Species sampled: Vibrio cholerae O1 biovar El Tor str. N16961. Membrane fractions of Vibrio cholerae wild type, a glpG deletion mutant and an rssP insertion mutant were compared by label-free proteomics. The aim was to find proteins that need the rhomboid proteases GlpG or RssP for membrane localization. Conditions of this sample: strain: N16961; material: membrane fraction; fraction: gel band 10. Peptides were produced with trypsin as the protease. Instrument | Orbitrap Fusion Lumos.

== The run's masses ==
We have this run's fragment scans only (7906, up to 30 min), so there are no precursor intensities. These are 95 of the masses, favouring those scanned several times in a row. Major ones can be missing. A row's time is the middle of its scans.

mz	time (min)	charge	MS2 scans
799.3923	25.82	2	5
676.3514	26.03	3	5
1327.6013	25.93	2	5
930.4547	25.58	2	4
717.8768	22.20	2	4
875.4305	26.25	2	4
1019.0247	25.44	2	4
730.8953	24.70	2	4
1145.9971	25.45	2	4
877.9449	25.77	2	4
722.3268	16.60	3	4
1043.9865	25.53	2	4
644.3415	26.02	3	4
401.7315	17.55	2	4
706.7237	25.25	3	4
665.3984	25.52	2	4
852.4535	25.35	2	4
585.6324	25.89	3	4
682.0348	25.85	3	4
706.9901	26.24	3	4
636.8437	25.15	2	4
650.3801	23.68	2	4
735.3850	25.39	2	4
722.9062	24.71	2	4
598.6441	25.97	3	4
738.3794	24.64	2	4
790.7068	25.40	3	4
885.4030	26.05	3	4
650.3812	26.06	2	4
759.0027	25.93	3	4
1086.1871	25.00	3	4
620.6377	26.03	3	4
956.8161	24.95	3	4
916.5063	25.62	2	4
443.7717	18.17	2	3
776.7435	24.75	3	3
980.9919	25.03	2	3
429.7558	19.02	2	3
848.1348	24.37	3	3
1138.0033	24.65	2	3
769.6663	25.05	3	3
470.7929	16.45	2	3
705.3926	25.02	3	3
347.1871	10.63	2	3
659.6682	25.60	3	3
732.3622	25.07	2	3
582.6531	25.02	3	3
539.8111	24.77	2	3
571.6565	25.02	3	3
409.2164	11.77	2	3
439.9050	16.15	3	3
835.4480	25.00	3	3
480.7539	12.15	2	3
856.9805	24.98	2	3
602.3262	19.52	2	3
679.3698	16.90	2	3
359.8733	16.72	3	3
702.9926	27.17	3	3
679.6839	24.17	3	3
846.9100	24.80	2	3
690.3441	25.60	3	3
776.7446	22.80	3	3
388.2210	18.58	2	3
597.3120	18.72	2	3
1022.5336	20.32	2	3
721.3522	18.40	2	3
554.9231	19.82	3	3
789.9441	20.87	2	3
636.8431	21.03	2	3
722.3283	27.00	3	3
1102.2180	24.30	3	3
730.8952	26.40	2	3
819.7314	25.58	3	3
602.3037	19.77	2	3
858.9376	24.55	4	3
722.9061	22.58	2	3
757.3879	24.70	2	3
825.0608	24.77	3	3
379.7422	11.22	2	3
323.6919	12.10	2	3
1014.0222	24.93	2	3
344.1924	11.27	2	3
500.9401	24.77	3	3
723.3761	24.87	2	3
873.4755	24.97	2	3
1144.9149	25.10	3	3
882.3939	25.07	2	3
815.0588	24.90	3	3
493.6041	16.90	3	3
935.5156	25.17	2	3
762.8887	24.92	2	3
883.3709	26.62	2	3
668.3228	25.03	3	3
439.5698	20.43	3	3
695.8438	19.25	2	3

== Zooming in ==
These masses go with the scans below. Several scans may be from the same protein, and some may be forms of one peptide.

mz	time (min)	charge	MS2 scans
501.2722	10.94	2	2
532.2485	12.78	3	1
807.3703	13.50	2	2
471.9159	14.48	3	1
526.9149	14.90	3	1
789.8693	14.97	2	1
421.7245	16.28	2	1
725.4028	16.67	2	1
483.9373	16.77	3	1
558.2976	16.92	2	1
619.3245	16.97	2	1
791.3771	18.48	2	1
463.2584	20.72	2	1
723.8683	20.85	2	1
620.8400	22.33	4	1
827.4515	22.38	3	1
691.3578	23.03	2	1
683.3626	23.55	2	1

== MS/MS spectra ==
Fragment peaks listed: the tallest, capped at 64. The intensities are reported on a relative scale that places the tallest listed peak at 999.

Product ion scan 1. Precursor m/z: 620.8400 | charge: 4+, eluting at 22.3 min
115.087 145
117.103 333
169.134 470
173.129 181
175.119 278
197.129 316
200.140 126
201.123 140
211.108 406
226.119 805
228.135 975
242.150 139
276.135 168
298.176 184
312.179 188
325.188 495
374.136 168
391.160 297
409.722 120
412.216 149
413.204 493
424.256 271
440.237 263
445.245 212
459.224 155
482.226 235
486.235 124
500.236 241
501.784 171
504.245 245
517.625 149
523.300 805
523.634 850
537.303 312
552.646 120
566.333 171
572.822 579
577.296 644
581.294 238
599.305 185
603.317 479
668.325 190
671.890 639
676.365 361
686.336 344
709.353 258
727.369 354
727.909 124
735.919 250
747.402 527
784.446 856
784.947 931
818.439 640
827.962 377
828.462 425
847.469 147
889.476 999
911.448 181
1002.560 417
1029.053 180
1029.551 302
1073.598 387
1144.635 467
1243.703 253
Best candidate: VQPVTDSVSPQVVAAIAAAVHQHR
Conf.: 0.99
Protein: Probable oxaloacetate decarboxylase gamma chain 1 (oadG1, Q9KUH2)
Peak assignments:
- 175.119: y1
- 312.179: y2
- 440.237: y3
- 577.296: y4
- 676.365: y5
- 747.402: y6
- 818.439: y7
- 409.722: y7++
- 889.476: y8
- 445.245: y8++
- 1002.560: y9
- 501.784: y9++
- 1073.598: y10
- 537.303: y10++
- 1144.635: y11
- 572.822: y11++
- 1243.703: y12
- 671.890: y13++
- 735.919: y14++
- 784.446: y15++
- 523.300: y15+++
- 827.962: y16++
- 1029.053: y20++
- 228.135: b2
- 325.188: b3
- 424.256: b4
- 727.369: b7
- 211.108: b2-NH3
- 709.353: b7-H2O
- 200.140: a2
- 169.134: internal PV-CO
- 173.129: internal VT-CO
- 197.129: internal PV
- 201.123: internal VT
- 226.119: internal QP
- 242.150: internal VAA
- 298.176: internal PVT
- 413.204: internal PVTD
- 500.236: internal PVTDS
- 566.333: internal PQVVAA
- 599.305: internal PVTDSV
- 523.634: y15+++ iso1
- 784.947: y15++ iso1
- 828.462: y16++ iso1
- 1029.551: y20++ iso1

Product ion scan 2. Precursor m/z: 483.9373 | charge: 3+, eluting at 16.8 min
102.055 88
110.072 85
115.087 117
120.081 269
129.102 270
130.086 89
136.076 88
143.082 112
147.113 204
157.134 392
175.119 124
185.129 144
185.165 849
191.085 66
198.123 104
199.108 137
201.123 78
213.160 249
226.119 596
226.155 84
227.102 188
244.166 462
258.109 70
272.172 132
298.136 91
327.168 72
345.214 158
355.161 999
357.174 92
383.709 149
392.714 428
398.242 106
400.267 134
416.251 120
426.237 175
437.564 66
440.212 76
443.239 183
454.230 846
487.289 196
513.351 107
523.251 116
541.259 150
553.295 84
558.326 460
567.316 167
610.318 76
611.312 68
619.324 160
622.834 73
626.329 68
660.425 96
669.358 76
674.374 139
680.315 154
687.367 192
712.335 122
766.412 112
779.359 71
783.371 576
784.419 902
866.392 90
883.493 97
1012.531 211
Best candidate: VIPQEVPEAAATPK
Conf.: 0.99
Protein: Probable oxaloacetate decarboxylase gamma chain 1 (oadG1, Q9KUH2)
Peak assignments:
- 147.113: y1
- 244.166: y2
- 345.214: y3
- 416.251: y4
- 487.289: y5
- 558.326: y6
- 687.367: y7
- 784.419: y8
- 392.714: y8++
- 883.493: y9
- 1012.531: y10
- 619.324: y12++
- 213.160: b2
- 567.316: b5
- 129.102: y1-H2O
- 130.086: y1-NH3
- 226.155: y2-H2O
- 398.242: y4-H2O
- 669.358: y7-H2O
- 766.412: y8-H2O
- 383.709: y8-H2O++
- 610.318: y12-H2O++
- 185.165: a2
- 115.087: internal AA-CO
- 143.082: internal AA
- 198.123: internal PQ-CO
- 199.108: internal TP
- 226.119: internal PQ
- 227.102: internal PE
- 258.109: internal QE
- 355.161: internal PQE
- 357.174: internal QEV
- 440.212: internal PEAAA
- 454.230: internal PQEV
- 541.259: internal PEAAAT
- 102.055: immonium E

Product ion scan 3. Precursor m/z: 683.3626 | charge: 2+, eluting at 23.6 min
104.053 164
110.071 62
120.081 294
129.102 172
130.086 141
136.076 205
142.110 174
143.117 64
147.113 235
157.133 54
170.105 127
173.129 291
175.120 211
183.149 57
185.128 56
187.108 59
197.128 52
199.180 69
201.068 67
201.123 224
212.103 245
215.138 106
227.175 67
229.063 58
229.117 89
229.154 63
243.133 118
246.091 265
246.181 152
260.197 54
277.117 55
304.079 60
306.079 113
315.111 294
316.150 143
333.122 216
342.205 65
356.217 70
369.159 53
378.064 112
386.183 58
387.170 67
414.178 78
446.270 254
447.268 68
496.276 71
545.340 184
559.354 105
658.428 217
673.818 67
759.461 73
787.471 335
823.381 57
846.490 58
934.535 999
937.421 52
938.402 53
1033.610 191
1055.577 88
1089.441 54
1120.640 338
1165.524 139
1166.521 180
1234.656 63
Best candidate: MNSVFEIVSLAR
Conf.: 0.99
Protein: Pole-localizer protein TmaR (tmaR, Q9KLK2)
Peak assignments:
- 175.120: y1
- 446.270: y4
- 545.340: y5
- 658.428: y6
- 787.471: y7
- 934.535: y8
- 1033.610: y9
- 1120.640: y10
- 246.091: b2
- 333.122: b3
- 229.063: b2-NH3
- 315.111: b3-H2O
- 414.178: b4-H2O
- 157.133: internal LA-CO
- 173.129: internal SL-CO
- 185.128: internal LA
- 187.108: internal SV
- 201.123: internal SL
- 215.138: internal EI-CO
- 243.133: internal EI
- 277.117: internal FE
- 342.205: internal EIV
- 104.053: immonium M
- 120.081: immonium F

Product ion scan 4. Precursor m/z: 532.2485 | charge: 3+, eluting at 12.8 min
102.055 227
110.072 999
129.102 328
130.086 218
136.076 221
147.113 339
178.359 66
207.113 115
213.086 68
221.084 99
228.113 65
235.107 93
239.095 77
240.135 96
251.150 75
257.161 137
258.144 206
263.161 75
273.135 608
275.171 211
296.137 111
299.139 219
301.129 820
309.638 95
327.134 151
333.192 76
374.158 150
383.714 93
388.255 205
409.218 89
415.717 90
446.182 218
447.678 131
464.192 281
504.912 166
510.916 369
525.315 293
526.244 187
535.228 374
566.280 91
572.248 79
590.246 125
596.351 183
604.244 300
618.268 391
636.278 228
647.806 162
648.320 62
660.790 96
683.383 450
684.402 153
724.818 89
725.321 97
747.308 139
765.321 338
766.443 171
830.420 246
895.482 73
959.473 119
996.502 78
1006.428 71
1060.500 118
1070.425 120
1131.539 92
Best candidate: HYYATEM(+15.99)SAHIQK
Conf.: 0.99
Protein: Uncharacterized protein (VC_A0547, Q9KM42)
Peak assignments:
- 147.113: y1
- 275.171: y2
- 388.255: y3
- 525.315: y4
- 263.161: y4++
- 596.351: y5
- 683.383: y6
- 830.420: y7
- 415.717: y7++
- 1060.500: y9
- 1131.539: y10
- 566.280: y10++
- 647.806: y11++
- 301.129: b2
- 464.192: b3
- 535.228: b4
- 636.278: b5
- 765.321: b6
- 1070.425: b9
- 604.244: b10++
- 660.790: b11++
- 724.818: b12++
- 129.102: y1-H2O
- 130.086: y1-NH3
- 257.161: y2-H2O
- 258.144: y2-NH3
- 333.192: y6-H2O++
- 383.714: y7-CH4SO++
- 446.182: b3-H2O
- 618.268: b5-H2O
- 309.638: b5-H2O++
- 747.308: b6-H2O
- 374.158: b6-H2O++
- 447.678: b7-H2O++
- 1006.428: b9-CH4SO
- 273.135: a2
- 510.916: precursor-CH4SO+++
- 526.244: precursor-H2O+++
- 207.113: internal YA-CO
- 235.107: internal YA
- 251.150: internal HI
- 296.137: internal SAH
- 299.139: internal YY-CO
- 327.134: internal YY
- 409.218: internal SAHI
- 102.055: immonium E
- 110.072: immonium H
- 136.076: immonium Y
- 725.321: b12++ iso1

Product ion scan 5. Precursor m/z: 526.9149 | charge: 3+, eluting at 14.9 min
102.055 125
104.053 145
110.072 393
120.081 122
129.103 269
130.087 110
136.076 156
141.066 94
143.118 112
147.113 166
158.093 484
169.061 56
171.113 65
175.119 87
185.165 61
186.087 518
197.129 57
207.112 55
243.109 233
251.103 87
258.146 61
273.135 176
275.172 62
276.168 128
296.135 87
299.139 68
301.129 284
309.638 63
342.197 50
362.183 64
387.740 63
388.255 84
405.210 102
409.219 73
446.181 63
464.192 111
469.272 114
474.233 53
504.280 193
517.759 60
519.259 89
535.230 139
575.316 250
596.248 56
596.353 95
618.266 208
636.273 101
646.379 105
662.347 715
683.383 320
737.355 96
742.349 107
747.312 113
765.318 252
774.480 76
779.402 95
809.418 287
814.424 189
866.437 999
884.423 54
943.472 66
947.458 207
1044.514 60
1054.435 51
Relative to scan 4, this peptide measures about 16.00 Da lighter. The peaks in common include that scan's b4, b5, b6, y1, y2, y3, y5 and y6. Moved by the same mass, divided by the ion's charge: scan 4's b9 to 1054.435, b10++ to 596.248, y7 to 814.424, y9 to 1044.514.
Best candidate: HYYATEMSAHIQK
Conf.: 0.99
Protein: Uncharacterized protein (VC_A0547, Q9KM42)
Peak assignments:
- 147.113: y1
- 275.172: y2
- 388.255: y3
- 596.353: y5
- 683.383: y6
- 342.197: y6++
- 814.424: y7
- 943.472: y8
- 1044.514: y9
- 301.129: b2
- 464.192: b3
- 535.230: b4
- 636.273: b5
- 765.318: b6
- 1054.435: b9
- 596.248: b10++
- 129.103: y1-H2O
- 130.087: y1-NH3
- 258.146: y2-NH3
- 446.181: b3-H2O
- 618.266: b5-H2O
- 309.638: b5-H2O++
- 747.312: b6-H2O
- 273.135: a2
- 296.135: internal SAH
- 409.219: internal SAHI
- 102.055: immonium E
- 104.053: immonium M
- 110.072: immonium H
- 136.076: immonium Y

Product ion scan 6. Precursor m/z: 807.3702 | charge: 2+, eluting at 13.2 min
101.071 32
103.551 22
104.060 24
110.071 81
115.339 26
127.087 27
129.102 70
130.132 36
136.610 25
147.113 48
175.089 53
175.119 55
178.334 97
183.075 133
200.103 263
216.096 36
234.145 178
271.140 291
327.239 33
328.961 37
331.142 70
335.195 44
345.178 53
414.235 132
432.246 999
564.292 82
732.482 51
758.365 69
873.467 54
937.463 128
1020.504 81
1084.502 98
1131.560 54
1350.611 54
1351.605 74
Best candidate: AQAMQM(+15.99)GTM(+15.99)TVPTSK
Conf.: 0.98
Protein: Uncharacterized protein (VC_A0547, Q9KM42)
Peak assignments:
- 147.113: y1
- 234.145: y2
- 335.195: y3
- 432.246: y4
- 937.463: y9
- 1084.502: y10
- 200.103: b2
- 271.140: b3
- 129.102: y1-H2O
- 414.235: y4-H2O
- 873.467: y9-CH4SO
- 1020.504: y10-CH4SO
- 183.075: b2-NH3
- 331.142: internal QAM
- 101.071: immonium Q

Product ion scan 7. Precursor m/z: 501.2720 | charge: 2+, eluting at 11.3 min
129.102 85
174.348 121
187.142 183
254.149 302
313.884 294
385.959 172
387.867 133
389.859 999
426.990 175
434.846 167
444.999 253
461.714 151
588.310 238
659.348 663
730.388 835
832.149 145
Best candidate: ASIAAAQQNK
Conf.: 0.90
Protein: Cbb3-type cytochrome c oxidase subunit (VC_1439, Q9KS22)
Peak assignments:
- 588.310: y5
- 659.348: y6
- 730.388: y7
- 129.102: y1-H2O
- 254.149: b3-H2O

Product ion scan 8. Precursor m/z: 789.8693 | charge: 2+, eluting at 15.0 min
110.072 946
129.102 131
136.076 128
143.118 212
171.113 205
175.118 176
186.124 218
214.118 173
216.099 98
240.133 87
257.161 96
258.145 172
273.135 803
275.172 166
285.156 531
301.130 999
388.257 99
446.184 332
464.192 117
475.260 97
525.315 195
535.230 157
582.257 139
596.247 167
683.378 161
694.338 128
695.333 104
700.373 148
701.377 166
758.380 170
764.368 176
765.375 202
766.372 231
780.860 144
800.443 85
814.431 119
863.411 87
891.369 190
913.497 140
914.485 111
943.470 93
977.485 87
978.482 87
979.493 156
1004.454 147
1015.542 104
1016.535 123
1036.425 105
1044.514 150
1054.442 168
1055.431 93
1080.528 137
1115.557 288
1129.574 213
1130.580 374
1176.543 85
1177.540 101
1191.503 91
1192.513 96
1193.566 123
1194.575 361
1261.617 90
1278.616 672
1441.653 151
Same neutral mass as scan 5, in a different charge state and at about the same time. Shared peaks include scan 5's b9, b10++, y2, y3, y6, y7, y8 and y9.
Best candidate: HYYATEMSAHIQK
Conf.: 0.99
Protein: Uncharacterized protein (VC_A0547, Q9KM42)
Peak assignments:
- 275.172: y2
- 388.257: y3
- 525.315: y4
- 683.378: y6
- 814.431: y7
- 943.470: y8
- 1044.514: y9
- 1115.557: y10
- 1278.616: y11
- 301.130: b2
- 464.192: b3
- 535.230: b4
- 1054.442: b9
- 1191.503: b10
- 596.247: b10++
- 129.102: y1-H2O
- 257.161: y2-H2O
- 258.145: y2-NH3
- 446.184: b3-H2O
- 1036.425: b9-H2O
- 273.135: a2
- 780.860: precursor-H2O++
- 110.072: immonium H
- 136.076: immonium Y
- 1192.513: b10 iso1
Further peaks fit a co-eluting peptide: AVNVNTNVAAM(+15.99)TAQR [z=2] - b2 171.113, y1 175.118, b3 285.156, y4 475.260, y7 764.368, y9 977.485

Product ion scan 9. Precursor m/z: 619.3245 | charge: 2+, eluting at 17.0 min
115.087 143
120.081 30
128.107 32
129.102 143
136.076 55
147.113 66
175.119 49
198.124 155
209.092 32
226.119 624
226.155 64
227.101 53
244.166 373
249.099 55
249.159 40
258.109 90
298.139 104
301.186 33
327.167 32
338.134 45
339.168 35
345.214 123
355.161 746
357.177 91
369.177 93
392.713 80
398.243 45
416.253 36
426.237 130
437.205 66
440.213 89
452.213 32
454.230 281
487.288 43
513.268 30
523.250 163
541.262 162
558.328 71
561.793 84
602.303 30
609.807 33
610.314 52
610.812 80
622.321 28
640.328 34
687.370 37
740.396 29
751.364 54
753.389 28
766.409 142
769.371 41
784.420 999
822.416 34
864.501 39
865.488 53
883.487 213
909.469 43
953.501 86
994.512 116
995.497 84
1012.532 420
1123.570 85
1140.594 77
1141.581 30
Against scan 2, the neutral mass is about 212.16 Da lighter. The peaks in common include that scan's y4, y5, y6, y7, y8, y8++, y9 and y10. Shifted by that mass: that scan's b5 to 355.161 (b3 here).
Best candidate: PQEVPEAAATPK
Conf.: 0.99
Protein: Probable oxaloacetate decarboxylase gamma chain 1 (oadG1, Q9KUH2)
Peak assignments:
- 147.113: y1
- 244.166: y2
- 345.214: y3
- 416.253: y4
- 487.288: y5
- 558.328: y6
- 687.370: y7
- 784.420: y8
- 392.713: y8++
- 883.487: y9
- 1012.532: y10
- 1140.594: y11
- 226.119: b2
- 355.161: b3
- 454.230: b4
- 751.364: b7
- 129.102: y1-H2O
- 226.155: y2-H2O
- 398.243: y4-H2O
- 766.409: y8-H2O
- 994.512: y10-H2O
- 995.497: y10-NH3
- 1123.570: y11-NH3
- 561.793: y11-H2O++
- 209.092: b2-NH3
- 338.134: b3-NH3
- 437.205: b4-NH3
- 198.124: a2
- 327.167: a3
- 426.237: a4
- 610.314: precursor-H2O++
- 610.812: precursor-NH3++
- 227.101: internal PE
- 258.109: internal QE
- 298.139: internal PEA
- 339.168: internal QEV-H2O
- 357.177: internal QEV
- 369.177: internal PEAA
- 440.213: internal PEAAA
- 541.262: internal PEAAAT

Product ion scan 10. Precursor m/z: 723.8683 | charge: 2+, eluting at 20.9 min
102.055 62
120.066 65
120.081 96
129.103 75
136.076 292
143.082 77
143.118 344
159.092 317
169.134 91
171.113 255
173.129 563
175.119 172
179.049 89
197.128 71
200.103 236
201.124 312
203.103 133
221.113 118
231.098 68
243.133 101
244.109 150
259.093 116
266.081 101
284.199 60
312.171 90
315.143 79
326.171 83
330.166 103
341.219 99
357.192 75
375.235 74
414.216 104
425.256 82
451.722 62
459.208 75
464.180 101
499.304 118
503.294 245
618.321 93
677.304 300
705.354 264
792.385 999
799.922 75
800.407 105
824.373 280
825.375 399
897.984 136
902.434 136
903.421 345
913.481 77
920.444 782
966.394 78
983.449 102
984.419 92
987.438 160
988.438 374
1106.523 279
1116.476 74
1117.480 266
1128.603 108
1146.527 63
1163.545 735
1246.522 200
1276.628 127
Best candidate: GILGWQSSDQTVR
Conf.: 0.99
Protein: Cbb3-type cytochrome c oxidase subunit (VC_1439, Q9KS22)
Peak assignments:
- 175.119: y1
- 375.235: y3
- 503.294: y4
- 618.321: y5
- 705.354: y6
- 792.385: y7
- 920.444: y8
- 1106.523: y9
- 1163.545: y10
- 1276.628: y11
- 171.113: b2
- 284.199: b3
- 341.219: b4
- 902.434: y8-H2O
- 903.421: y8-NH3
- 451.722: y8-H2O++
- 1146.527: y10-NH3
- 143.118: a2
- 173.129: internal TV-CO
- 201.124: internal TV
- 244.109: internal GW
- 315.143: internal WQ
- 357.192: internal LGW
- 159.092: immonium W

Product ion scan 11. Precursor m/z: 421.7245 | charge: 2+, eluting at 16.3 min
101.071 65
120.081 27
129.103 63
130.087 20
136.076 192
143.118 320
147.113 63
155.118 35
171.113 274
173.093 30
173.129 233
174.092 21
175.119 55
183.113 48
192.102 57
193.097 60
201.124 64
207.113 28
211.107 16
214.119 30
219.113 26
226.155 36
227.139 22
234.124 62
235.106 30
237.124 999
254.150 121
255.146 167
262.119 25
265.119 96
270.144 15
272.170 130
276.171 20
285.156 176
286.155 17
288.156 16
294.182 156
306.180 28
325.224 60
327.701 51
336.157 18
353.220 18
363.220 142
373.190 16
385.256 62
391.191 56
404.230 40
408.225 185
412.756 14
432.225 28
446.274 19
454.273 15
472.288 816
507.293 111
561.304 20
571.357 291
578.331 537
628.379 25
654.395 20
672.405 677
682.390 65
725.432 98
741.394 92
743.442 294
Best candidate: TYAVNFK
Conf.: 0.99
Protein: Uncharacterized protein (VC_A0547, Q9KM42)
Peak assignments:
- 147.113: y1
- 294.182: y2
- 408.225: y3
- 507.293: y4
- 254.150: y4++
- 578.331: y5
- 741.394: y6
- 265.119: b2
- 336.157: b3
- 129.103: y1-H2O
- 130.087: y1-NH3
- 276.171: y2-H2O
- 561.304: y5-NH3
- 237.124: a2
- 285.156: internal AVN
- 432.225: internal AVNF
- 120.081: immonium F
- 136.076: immonium Y

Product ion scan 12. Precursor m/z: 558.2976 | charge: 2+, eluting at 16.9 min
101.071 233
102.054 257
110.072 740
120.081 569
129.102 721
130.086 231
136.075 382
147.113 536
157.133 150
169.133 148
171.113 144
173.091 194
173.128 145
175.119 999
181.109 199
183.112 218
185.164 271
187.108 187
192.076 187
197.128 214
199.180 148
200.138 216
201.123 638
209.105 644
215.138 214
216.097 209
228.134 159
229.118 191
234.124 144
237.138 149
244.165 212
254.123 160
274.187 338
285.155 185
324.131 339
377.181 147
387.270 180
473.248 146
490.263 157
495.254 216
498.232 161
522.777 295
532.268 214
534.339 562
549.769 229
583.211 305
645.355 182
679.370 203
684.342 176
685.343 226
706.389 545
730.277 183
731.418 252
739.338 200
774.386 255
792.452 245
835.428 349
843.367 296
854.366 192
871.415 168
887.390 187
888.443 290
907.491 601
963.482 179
Best candidate: AHDLAISNFK
Conf.: 0.99
Protein: Dihydroorotate dehydrogenase (quinone) (pyrD, Q9KRZ2)
Peak assignments:
- 147.113: y1
- 495.254: y4
- 679.370: y6
- 792.452: y7
- 907.491: y8
- 522.777: y9++
- 209.105: b2
- 324.131: b3
- 129.102: y1-H2O
- 130.086: y1-NH3
- 181.109: a2
- 110.072: immonium H
- 120.081: immonium F

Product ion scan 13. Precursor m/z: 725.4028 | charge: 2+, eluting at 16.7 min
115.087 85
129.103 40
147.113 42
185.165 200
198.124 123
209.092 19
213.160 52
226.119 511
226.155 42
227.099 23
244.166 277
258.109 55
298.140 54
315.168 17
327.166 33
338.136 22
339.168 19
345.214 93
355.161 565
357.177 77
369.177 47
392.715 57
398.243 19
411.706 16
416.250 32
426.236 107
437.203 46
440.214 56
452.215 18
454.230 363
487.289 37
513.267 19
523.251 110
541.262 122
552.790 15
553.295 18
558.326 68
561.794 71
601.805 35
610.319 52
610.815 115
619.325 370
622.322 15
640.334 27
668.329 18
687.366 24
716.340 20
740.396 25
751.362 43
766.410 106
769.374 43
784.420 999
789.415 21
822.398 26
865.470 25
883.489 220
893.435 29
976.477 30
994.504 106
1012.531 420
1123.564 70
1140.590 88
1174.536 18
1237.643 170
Same neutral mass as scan 2, at another charge and at about the same time. The peaks in common include that scan's y5, y6, y7, y8, y8++, y9, y10 and y12++.
Best candidate: VIPQEVPEAAATPK
Conf.: 0.99
Protein: Probable oxaloacetate decarboxylase gamma chain 1 (oadG1, Q9KUH2)
Peak assignments:
- 147.113: y1
- 244.166: y2
- 345.214: y3
- 416.250: y4
- 487.289: y5
- 558.326: y6
- 687.366: y7
- 784.420: y8
- 392.715: y8++
- 883.489: y9
- 1012.531: y10
- 1140.590: y11
- 1237.643: y12
- 619.325: y12++
- 213.160: b2
- 129.103: y1-H2O
- 226.155: y2-H2O
- 398.243: y4-H2O
- 766.410: y8-H2O
- 865.470: y9-H2O
- 1123.564: y11-NH3
- 561.794: y11-H2O++
- 610.319: y12-H2O++
- 610.815: y12-NH3++
- 185.165: a2
- 198.124: internal PQ-CO
- 226.119: internal PQ
- 258.109: internal QE
- 298.140: internal PEA
- 315.168: internal AAAT
- 339.168: internal QEV-H2O
- 355.161: internal PQE
- 357.177: internal QEV
- 369.177: internal PEAA
- 440.214: internal PEAAA
- 454.230: internal PQEV
- 541.262: internal PEAAAT

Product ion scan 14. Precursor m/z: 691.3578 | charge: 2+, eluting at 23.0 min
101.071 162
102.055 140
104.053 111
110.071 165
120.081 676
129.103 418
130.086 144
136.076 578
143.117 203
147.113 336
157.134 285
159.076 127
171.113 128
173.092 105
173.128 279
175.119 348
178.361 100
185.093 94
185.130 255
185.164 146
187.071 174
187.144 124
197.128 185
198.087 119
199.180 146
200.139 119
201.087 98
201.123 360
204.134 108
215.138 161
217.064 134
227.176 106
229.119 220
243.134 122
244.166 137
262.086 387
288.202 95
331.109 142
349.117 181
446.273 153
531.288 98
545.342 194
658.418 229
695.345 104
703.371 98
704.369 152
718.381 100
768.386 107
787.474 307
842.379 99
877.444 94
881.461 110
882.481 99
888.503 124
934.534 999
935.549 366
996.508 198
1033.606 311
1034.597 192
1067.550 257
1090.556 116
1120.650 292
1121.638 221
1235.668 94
Compared with scan 3, this peptide measures about 15.99 Da heavier. Recurring here: that scan's y1, y4, y5, y6, y7, y8, y9 and y10. Shifted by that mass: that scan's b2 to 262.086, b3 to 349.117.
Best candidate: M(+15.99)NSVFEIVSLAR
Conf.: 0.99
Protein: Pole-localizer protein TmaR (tmaR, Q9KLK2)
Peak assignments:
- 175.119: y1
- 446.273: y4
- 545.342: y5
- 658.418: y6
- 787.474: y7
- 934.534: y8
- 1033.606: y9
- 1120.650: y10
- 262.086: b2
- 349.117: b3
- 198.087: b2-CH4SO
- 331.109: b3-H2O
- 102.055: immonium E
- 104.053: immonium M
- 120.081: immonium F

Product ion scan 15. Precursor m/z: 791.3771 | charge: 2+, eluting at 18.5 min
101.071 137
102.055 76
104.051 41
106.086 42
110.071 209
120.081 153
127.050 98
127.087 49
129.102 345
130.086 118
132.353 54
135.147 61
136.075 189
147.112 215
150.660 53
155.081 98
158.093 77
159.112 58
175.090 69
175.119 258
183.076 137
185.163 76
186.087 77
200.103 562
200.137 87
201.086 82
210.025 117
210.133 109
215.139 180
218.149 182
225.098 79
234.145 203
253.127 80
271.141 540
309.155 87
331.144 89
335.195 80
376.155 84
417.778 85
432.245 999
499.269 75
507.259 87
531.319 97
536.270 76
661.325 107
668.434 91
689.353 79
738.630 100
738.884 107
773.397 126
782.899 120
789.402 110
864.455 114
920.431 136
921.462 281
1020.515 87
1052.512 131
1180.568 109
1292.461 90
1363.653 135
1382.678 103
Compared with scan 6, this peptide measures about 31.99 Da lighter. Shared peaks include that scan's b2, b3, y1, y2, y3 and y4. Shifted by that mass: scan 6's y10 to 1052.512.
Best candidate: AQAMQMGTMTVPTSK
Conf.: 0.99
Protein: Uncharacterized protein (VC_A0547, Q9KM42)
Peak assignments:
- 147.112: y1
- 234.145: y2
- 335.195: y3
- 432.245: y4
- 531.319: y5
- 864.455: y8
- 921.462: y9
- 1052.512: y10
- 1180.568: y11
- 200.103: b2
- 271.141: b3
- 129.102: y1-H2O
- 130.086: y1-NH3
- 183.076: b2-NH3
- 253.127: b3-H2O
- 331.144: internal QAM
- 101.071: immonium Q
- 104.051: immonium M

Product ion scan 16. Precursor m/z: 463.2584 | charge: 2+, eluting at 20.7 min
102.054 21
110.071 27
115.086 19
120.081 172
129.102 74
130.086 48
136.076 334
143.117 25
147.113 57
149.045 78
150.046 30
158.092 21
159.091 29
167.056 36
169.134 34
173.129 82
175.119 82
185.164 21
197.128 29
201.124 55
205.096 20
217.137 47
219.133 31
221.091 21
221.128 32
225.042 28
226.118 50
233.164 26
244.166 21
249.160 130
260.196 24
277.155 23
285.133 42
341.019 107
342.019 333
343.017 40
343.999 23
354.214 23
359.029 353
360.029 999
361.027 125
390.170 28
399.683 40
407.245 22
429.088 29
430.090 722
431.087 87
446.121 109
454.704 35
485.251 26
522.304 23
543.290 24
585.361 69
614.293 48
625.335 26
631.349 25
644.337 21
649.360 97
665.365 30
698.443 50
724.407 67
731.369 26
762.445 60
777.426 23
Best candidate: YLEM(+15.99)LLK
Conf.: 0.90
Protein: Type I restriction modification DNA specificity domain-containing protein (VC_1768, Q9KR75)
Peak assignments:
- 147.113: y1
- 260.196: y2
- 649.360: y5
- 762.445: y6
- 277.155: b2
- 129.102: y1-H2O
- 130.086: y1-NH3
- 585.361: y5-CH4SO
- 631.349: y5-H2O
- 698.443: y6-CH4SO
- 249.160: a2
- 102.054: immonium E
- 136.076: immonium Y

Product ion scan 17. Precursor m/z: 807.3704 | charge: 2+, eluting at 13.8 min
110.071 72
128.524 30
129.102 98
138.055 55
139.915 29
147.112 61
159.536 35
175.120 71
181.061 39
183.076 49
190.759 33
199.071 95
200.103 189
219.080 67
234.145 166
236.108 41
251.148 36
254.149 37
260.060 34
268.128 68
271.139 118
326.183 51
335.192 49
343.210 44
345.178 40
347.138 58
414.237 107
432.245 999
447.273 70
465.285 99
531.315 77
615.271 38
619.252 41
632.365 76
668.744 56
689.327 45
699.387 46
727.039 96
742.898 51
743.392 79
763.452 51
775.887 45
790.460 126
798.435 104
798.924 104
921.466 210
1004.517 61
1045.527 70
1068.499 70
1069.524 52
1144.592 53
The same precursor as scan 6. A modification may sit on another residue here, which would move the fragments between the two sites. The peaks in common include that scan's b2, b3, y1, y2, y3 and y4.
Best candidate: AQAM(+15.99)QM(+15.99)GTMTVPTSK
Conf.: 0.99
Protein: Uncharacterized protein (VC_A0547, Q9KM42)
Peak assignments:
- 147.112: y1
- 234.145: y2
- 335.192: y3
- 432.245: y4
- 531.315: y5
- 632.365: y6
- 921.466: y9
- 1068.499: y10
- 200.103: b2
- 271.139: b3
- 129.102: y1-H2O
- 414.237: y4-H2O
- 183.076: b2-NH3
- 219.080: internal AM(+15.99)
- 347.138: internal QAM(+15.99)

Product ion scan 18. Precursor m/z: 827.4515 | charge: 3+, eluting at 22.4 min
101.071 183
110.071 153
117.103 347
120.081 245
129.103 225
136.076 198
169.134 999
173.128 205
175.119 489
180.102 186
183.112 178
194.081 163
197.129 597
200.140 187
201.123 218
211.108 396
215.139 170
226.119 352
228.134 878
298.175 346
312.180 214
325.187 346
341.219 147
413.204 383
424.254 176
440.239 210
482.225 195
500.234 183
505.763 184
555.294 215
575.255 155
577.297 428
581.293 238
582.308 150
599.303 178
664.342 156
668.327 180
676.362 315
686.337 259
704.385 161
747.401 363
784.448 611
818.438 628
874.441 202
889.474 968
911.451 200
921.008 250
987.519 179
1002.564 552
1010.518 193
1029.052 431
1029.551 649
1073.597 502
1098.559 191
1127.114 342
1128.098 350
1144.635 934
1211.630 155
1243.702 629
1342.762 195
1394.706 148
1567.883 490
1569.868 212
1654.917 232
The same neutral mass as scan 1, in a different charge state and at about the same time. Recurring here: that scan's y7, y8, y9, y10, y11, y12, y15++ and y20++.
Best candidate: VQPVTDSVSPQVVAAIAAAVHQHR
Conf.: 0.99
Protein: Probable oxaloacetate decarboxylase gamma chain 1 (oadG1, Q9KUH2)
Peak assignments:
- 175.119: y1
- 312.180: y2
- 440.239: y3
- 577.297: y4
- 676.362: y5
- 747.401: y6
- 818.438: y7
- 889.474: y8
- 1002.564: y9
- 1073.597: y10
- 1144.635: y11
- 1243.702: y12
- 1342.762: y13
- 1567.883: y15
- 784.448: y15++
- 1654.917: y16
- 921.008: y18++
- 1029.052: y20++
- 1127.114: y22++
- 228.134: b2
- 325.187: b3
- 424.254: b4
- 1010.518: b10
- 211.108: b2-NH3
- 200.140: a2
- 169.134: internal PV-CO
- 173.128: internal VT-CO
- 183.112: internal VT-H2O
- 197.129: internal PV
- 201.123: internal VT
- 226.119: internal QP
- 298.175: internal PVT
- 341.219: internal VVAA
- 413.204: internal PVTD
- 500.234: internal PVTDS
- 599.303: internal PVTDSV
- 101.071: immonium Q
- 110.071: immonium H
- 1029.551: y20++ iso1

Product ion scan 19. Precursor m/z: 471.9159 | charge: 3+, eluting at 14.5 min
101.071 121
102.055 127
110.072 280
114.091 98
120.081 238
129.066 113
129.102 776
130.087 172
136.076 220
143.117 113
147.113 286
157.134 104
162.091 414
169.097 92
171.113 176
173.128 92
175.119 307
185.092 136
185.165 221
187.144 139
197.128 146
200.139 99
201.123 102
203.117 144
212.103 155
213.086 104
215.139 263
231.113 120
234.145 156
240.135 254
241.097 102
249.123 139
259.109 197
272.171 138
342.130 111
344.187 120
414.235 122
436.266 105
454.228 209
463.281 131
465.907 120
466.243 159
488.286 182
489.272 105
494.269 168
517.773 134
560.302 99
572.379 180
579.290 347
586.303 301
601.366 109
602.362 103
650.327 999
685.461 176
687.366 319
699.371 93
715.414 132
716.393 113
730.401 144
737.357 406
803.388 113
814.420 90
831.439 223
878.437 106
Best candidate: ELHRPASEFATR
Conf.: 0.90
Protein: Integral membrane protein (VC_1865, Q9KQY2)
Peak assignments:
- 175.119: y1
- 494.269: y4
- 878.437: y8
- 517.773: y9++
- 586.303: y10++
- 102.055: a1
- 215.139: a2
- 465.907: precursor-H2O+++
- 110.072: immonium H
- 120.081: immonium F
- 466.243: precursor-H2O+++ iso1

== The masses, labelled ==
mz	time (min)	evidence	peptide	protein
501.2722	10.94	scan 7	ASIAAAQQNK	Cbb3-type cytochrome c oxidase subunit (Q9KS22)
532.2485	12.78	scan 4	HYYATEM(+15.99)SAHIQK	Uncharacterized protein (Q9KM42)
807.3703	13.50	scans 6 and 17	AQAM(+15.99)QM(+15.99)GTMTVPTSK	Uncharacterized protein (Q9KM42)
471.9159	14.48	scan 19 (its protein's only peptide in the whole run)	ELHRPASEFATR	Integral membrane protein (Q9KQY2) (rests on one peptide)
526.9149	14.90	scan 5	HYYATEMSAHIQK	Uncharacterized protein (Q9KM42)
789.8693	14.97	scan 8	HYYATEMSAHIQK	Uncharacterized protein (Q9KM42)
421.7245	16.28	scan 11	TYAVNFK	Uncharacterized protein (Q9KM42)
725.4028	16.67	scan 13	VIPQEVPEAAATPK	oadG1
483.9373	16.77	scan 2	VIPQEVPEAAATPK	oadG1
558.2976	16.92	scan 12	AHDLAISNFK	pyrD
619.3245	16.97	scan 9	PQEVPEAAATPK	oadG1
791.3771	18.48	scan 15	AQAMQMGTMTVPTSK	Uncharacterized protein (Q9KM42)
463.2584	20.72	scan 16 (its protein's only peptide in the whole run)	YLEM(+15.99)LLK	Type I restriction modification DNA specificity domain-containing protein (Q9KR75) (rests on one peptide)
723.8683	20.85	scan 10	GILGWQSSDQTVR	Cbb3-type cytochrome c oxidase subunit (Q9KS22)
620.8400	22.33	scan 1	VQPVTDSVSPQVVAAIAAAVHQHR	oadG1
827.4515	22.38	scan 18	VQPVTDSVSPQVVAAIAAAVHQHR	oadG1
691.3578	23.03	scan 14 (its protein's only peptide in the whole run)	M(+15.99)NSVFEIVSLAR	tmaR (rests on one peptide)
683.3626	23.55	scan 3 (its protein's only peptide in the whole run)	MNSVFEIVSLAR	tmaR (rests on one peptide)

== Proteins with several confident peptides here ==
- Scans 1, 2, 9, 13 and 18: 3 peptides of Probable oxaloacetate decarboxylase gamma chain 1 (oadG1, Q9KUH2). These scans cover residues 39-52 and 57-80 of its 86 residues.
- Scans 4, 5, 6, 8, 11, 15 and 17: 3 peptides of Uncharacterized protein (VC_A0547, Q9KM42). These scans cover residues 2-16, 20-26 and 44-56 of its 62 residues.
- Scans 7 and 10: 2 peptides of Cbb3-type cytochrome c oxidase subunit (VC_1439, Q9KS22). These scans cover residues 84-96 and 103-112 of its 326 residues.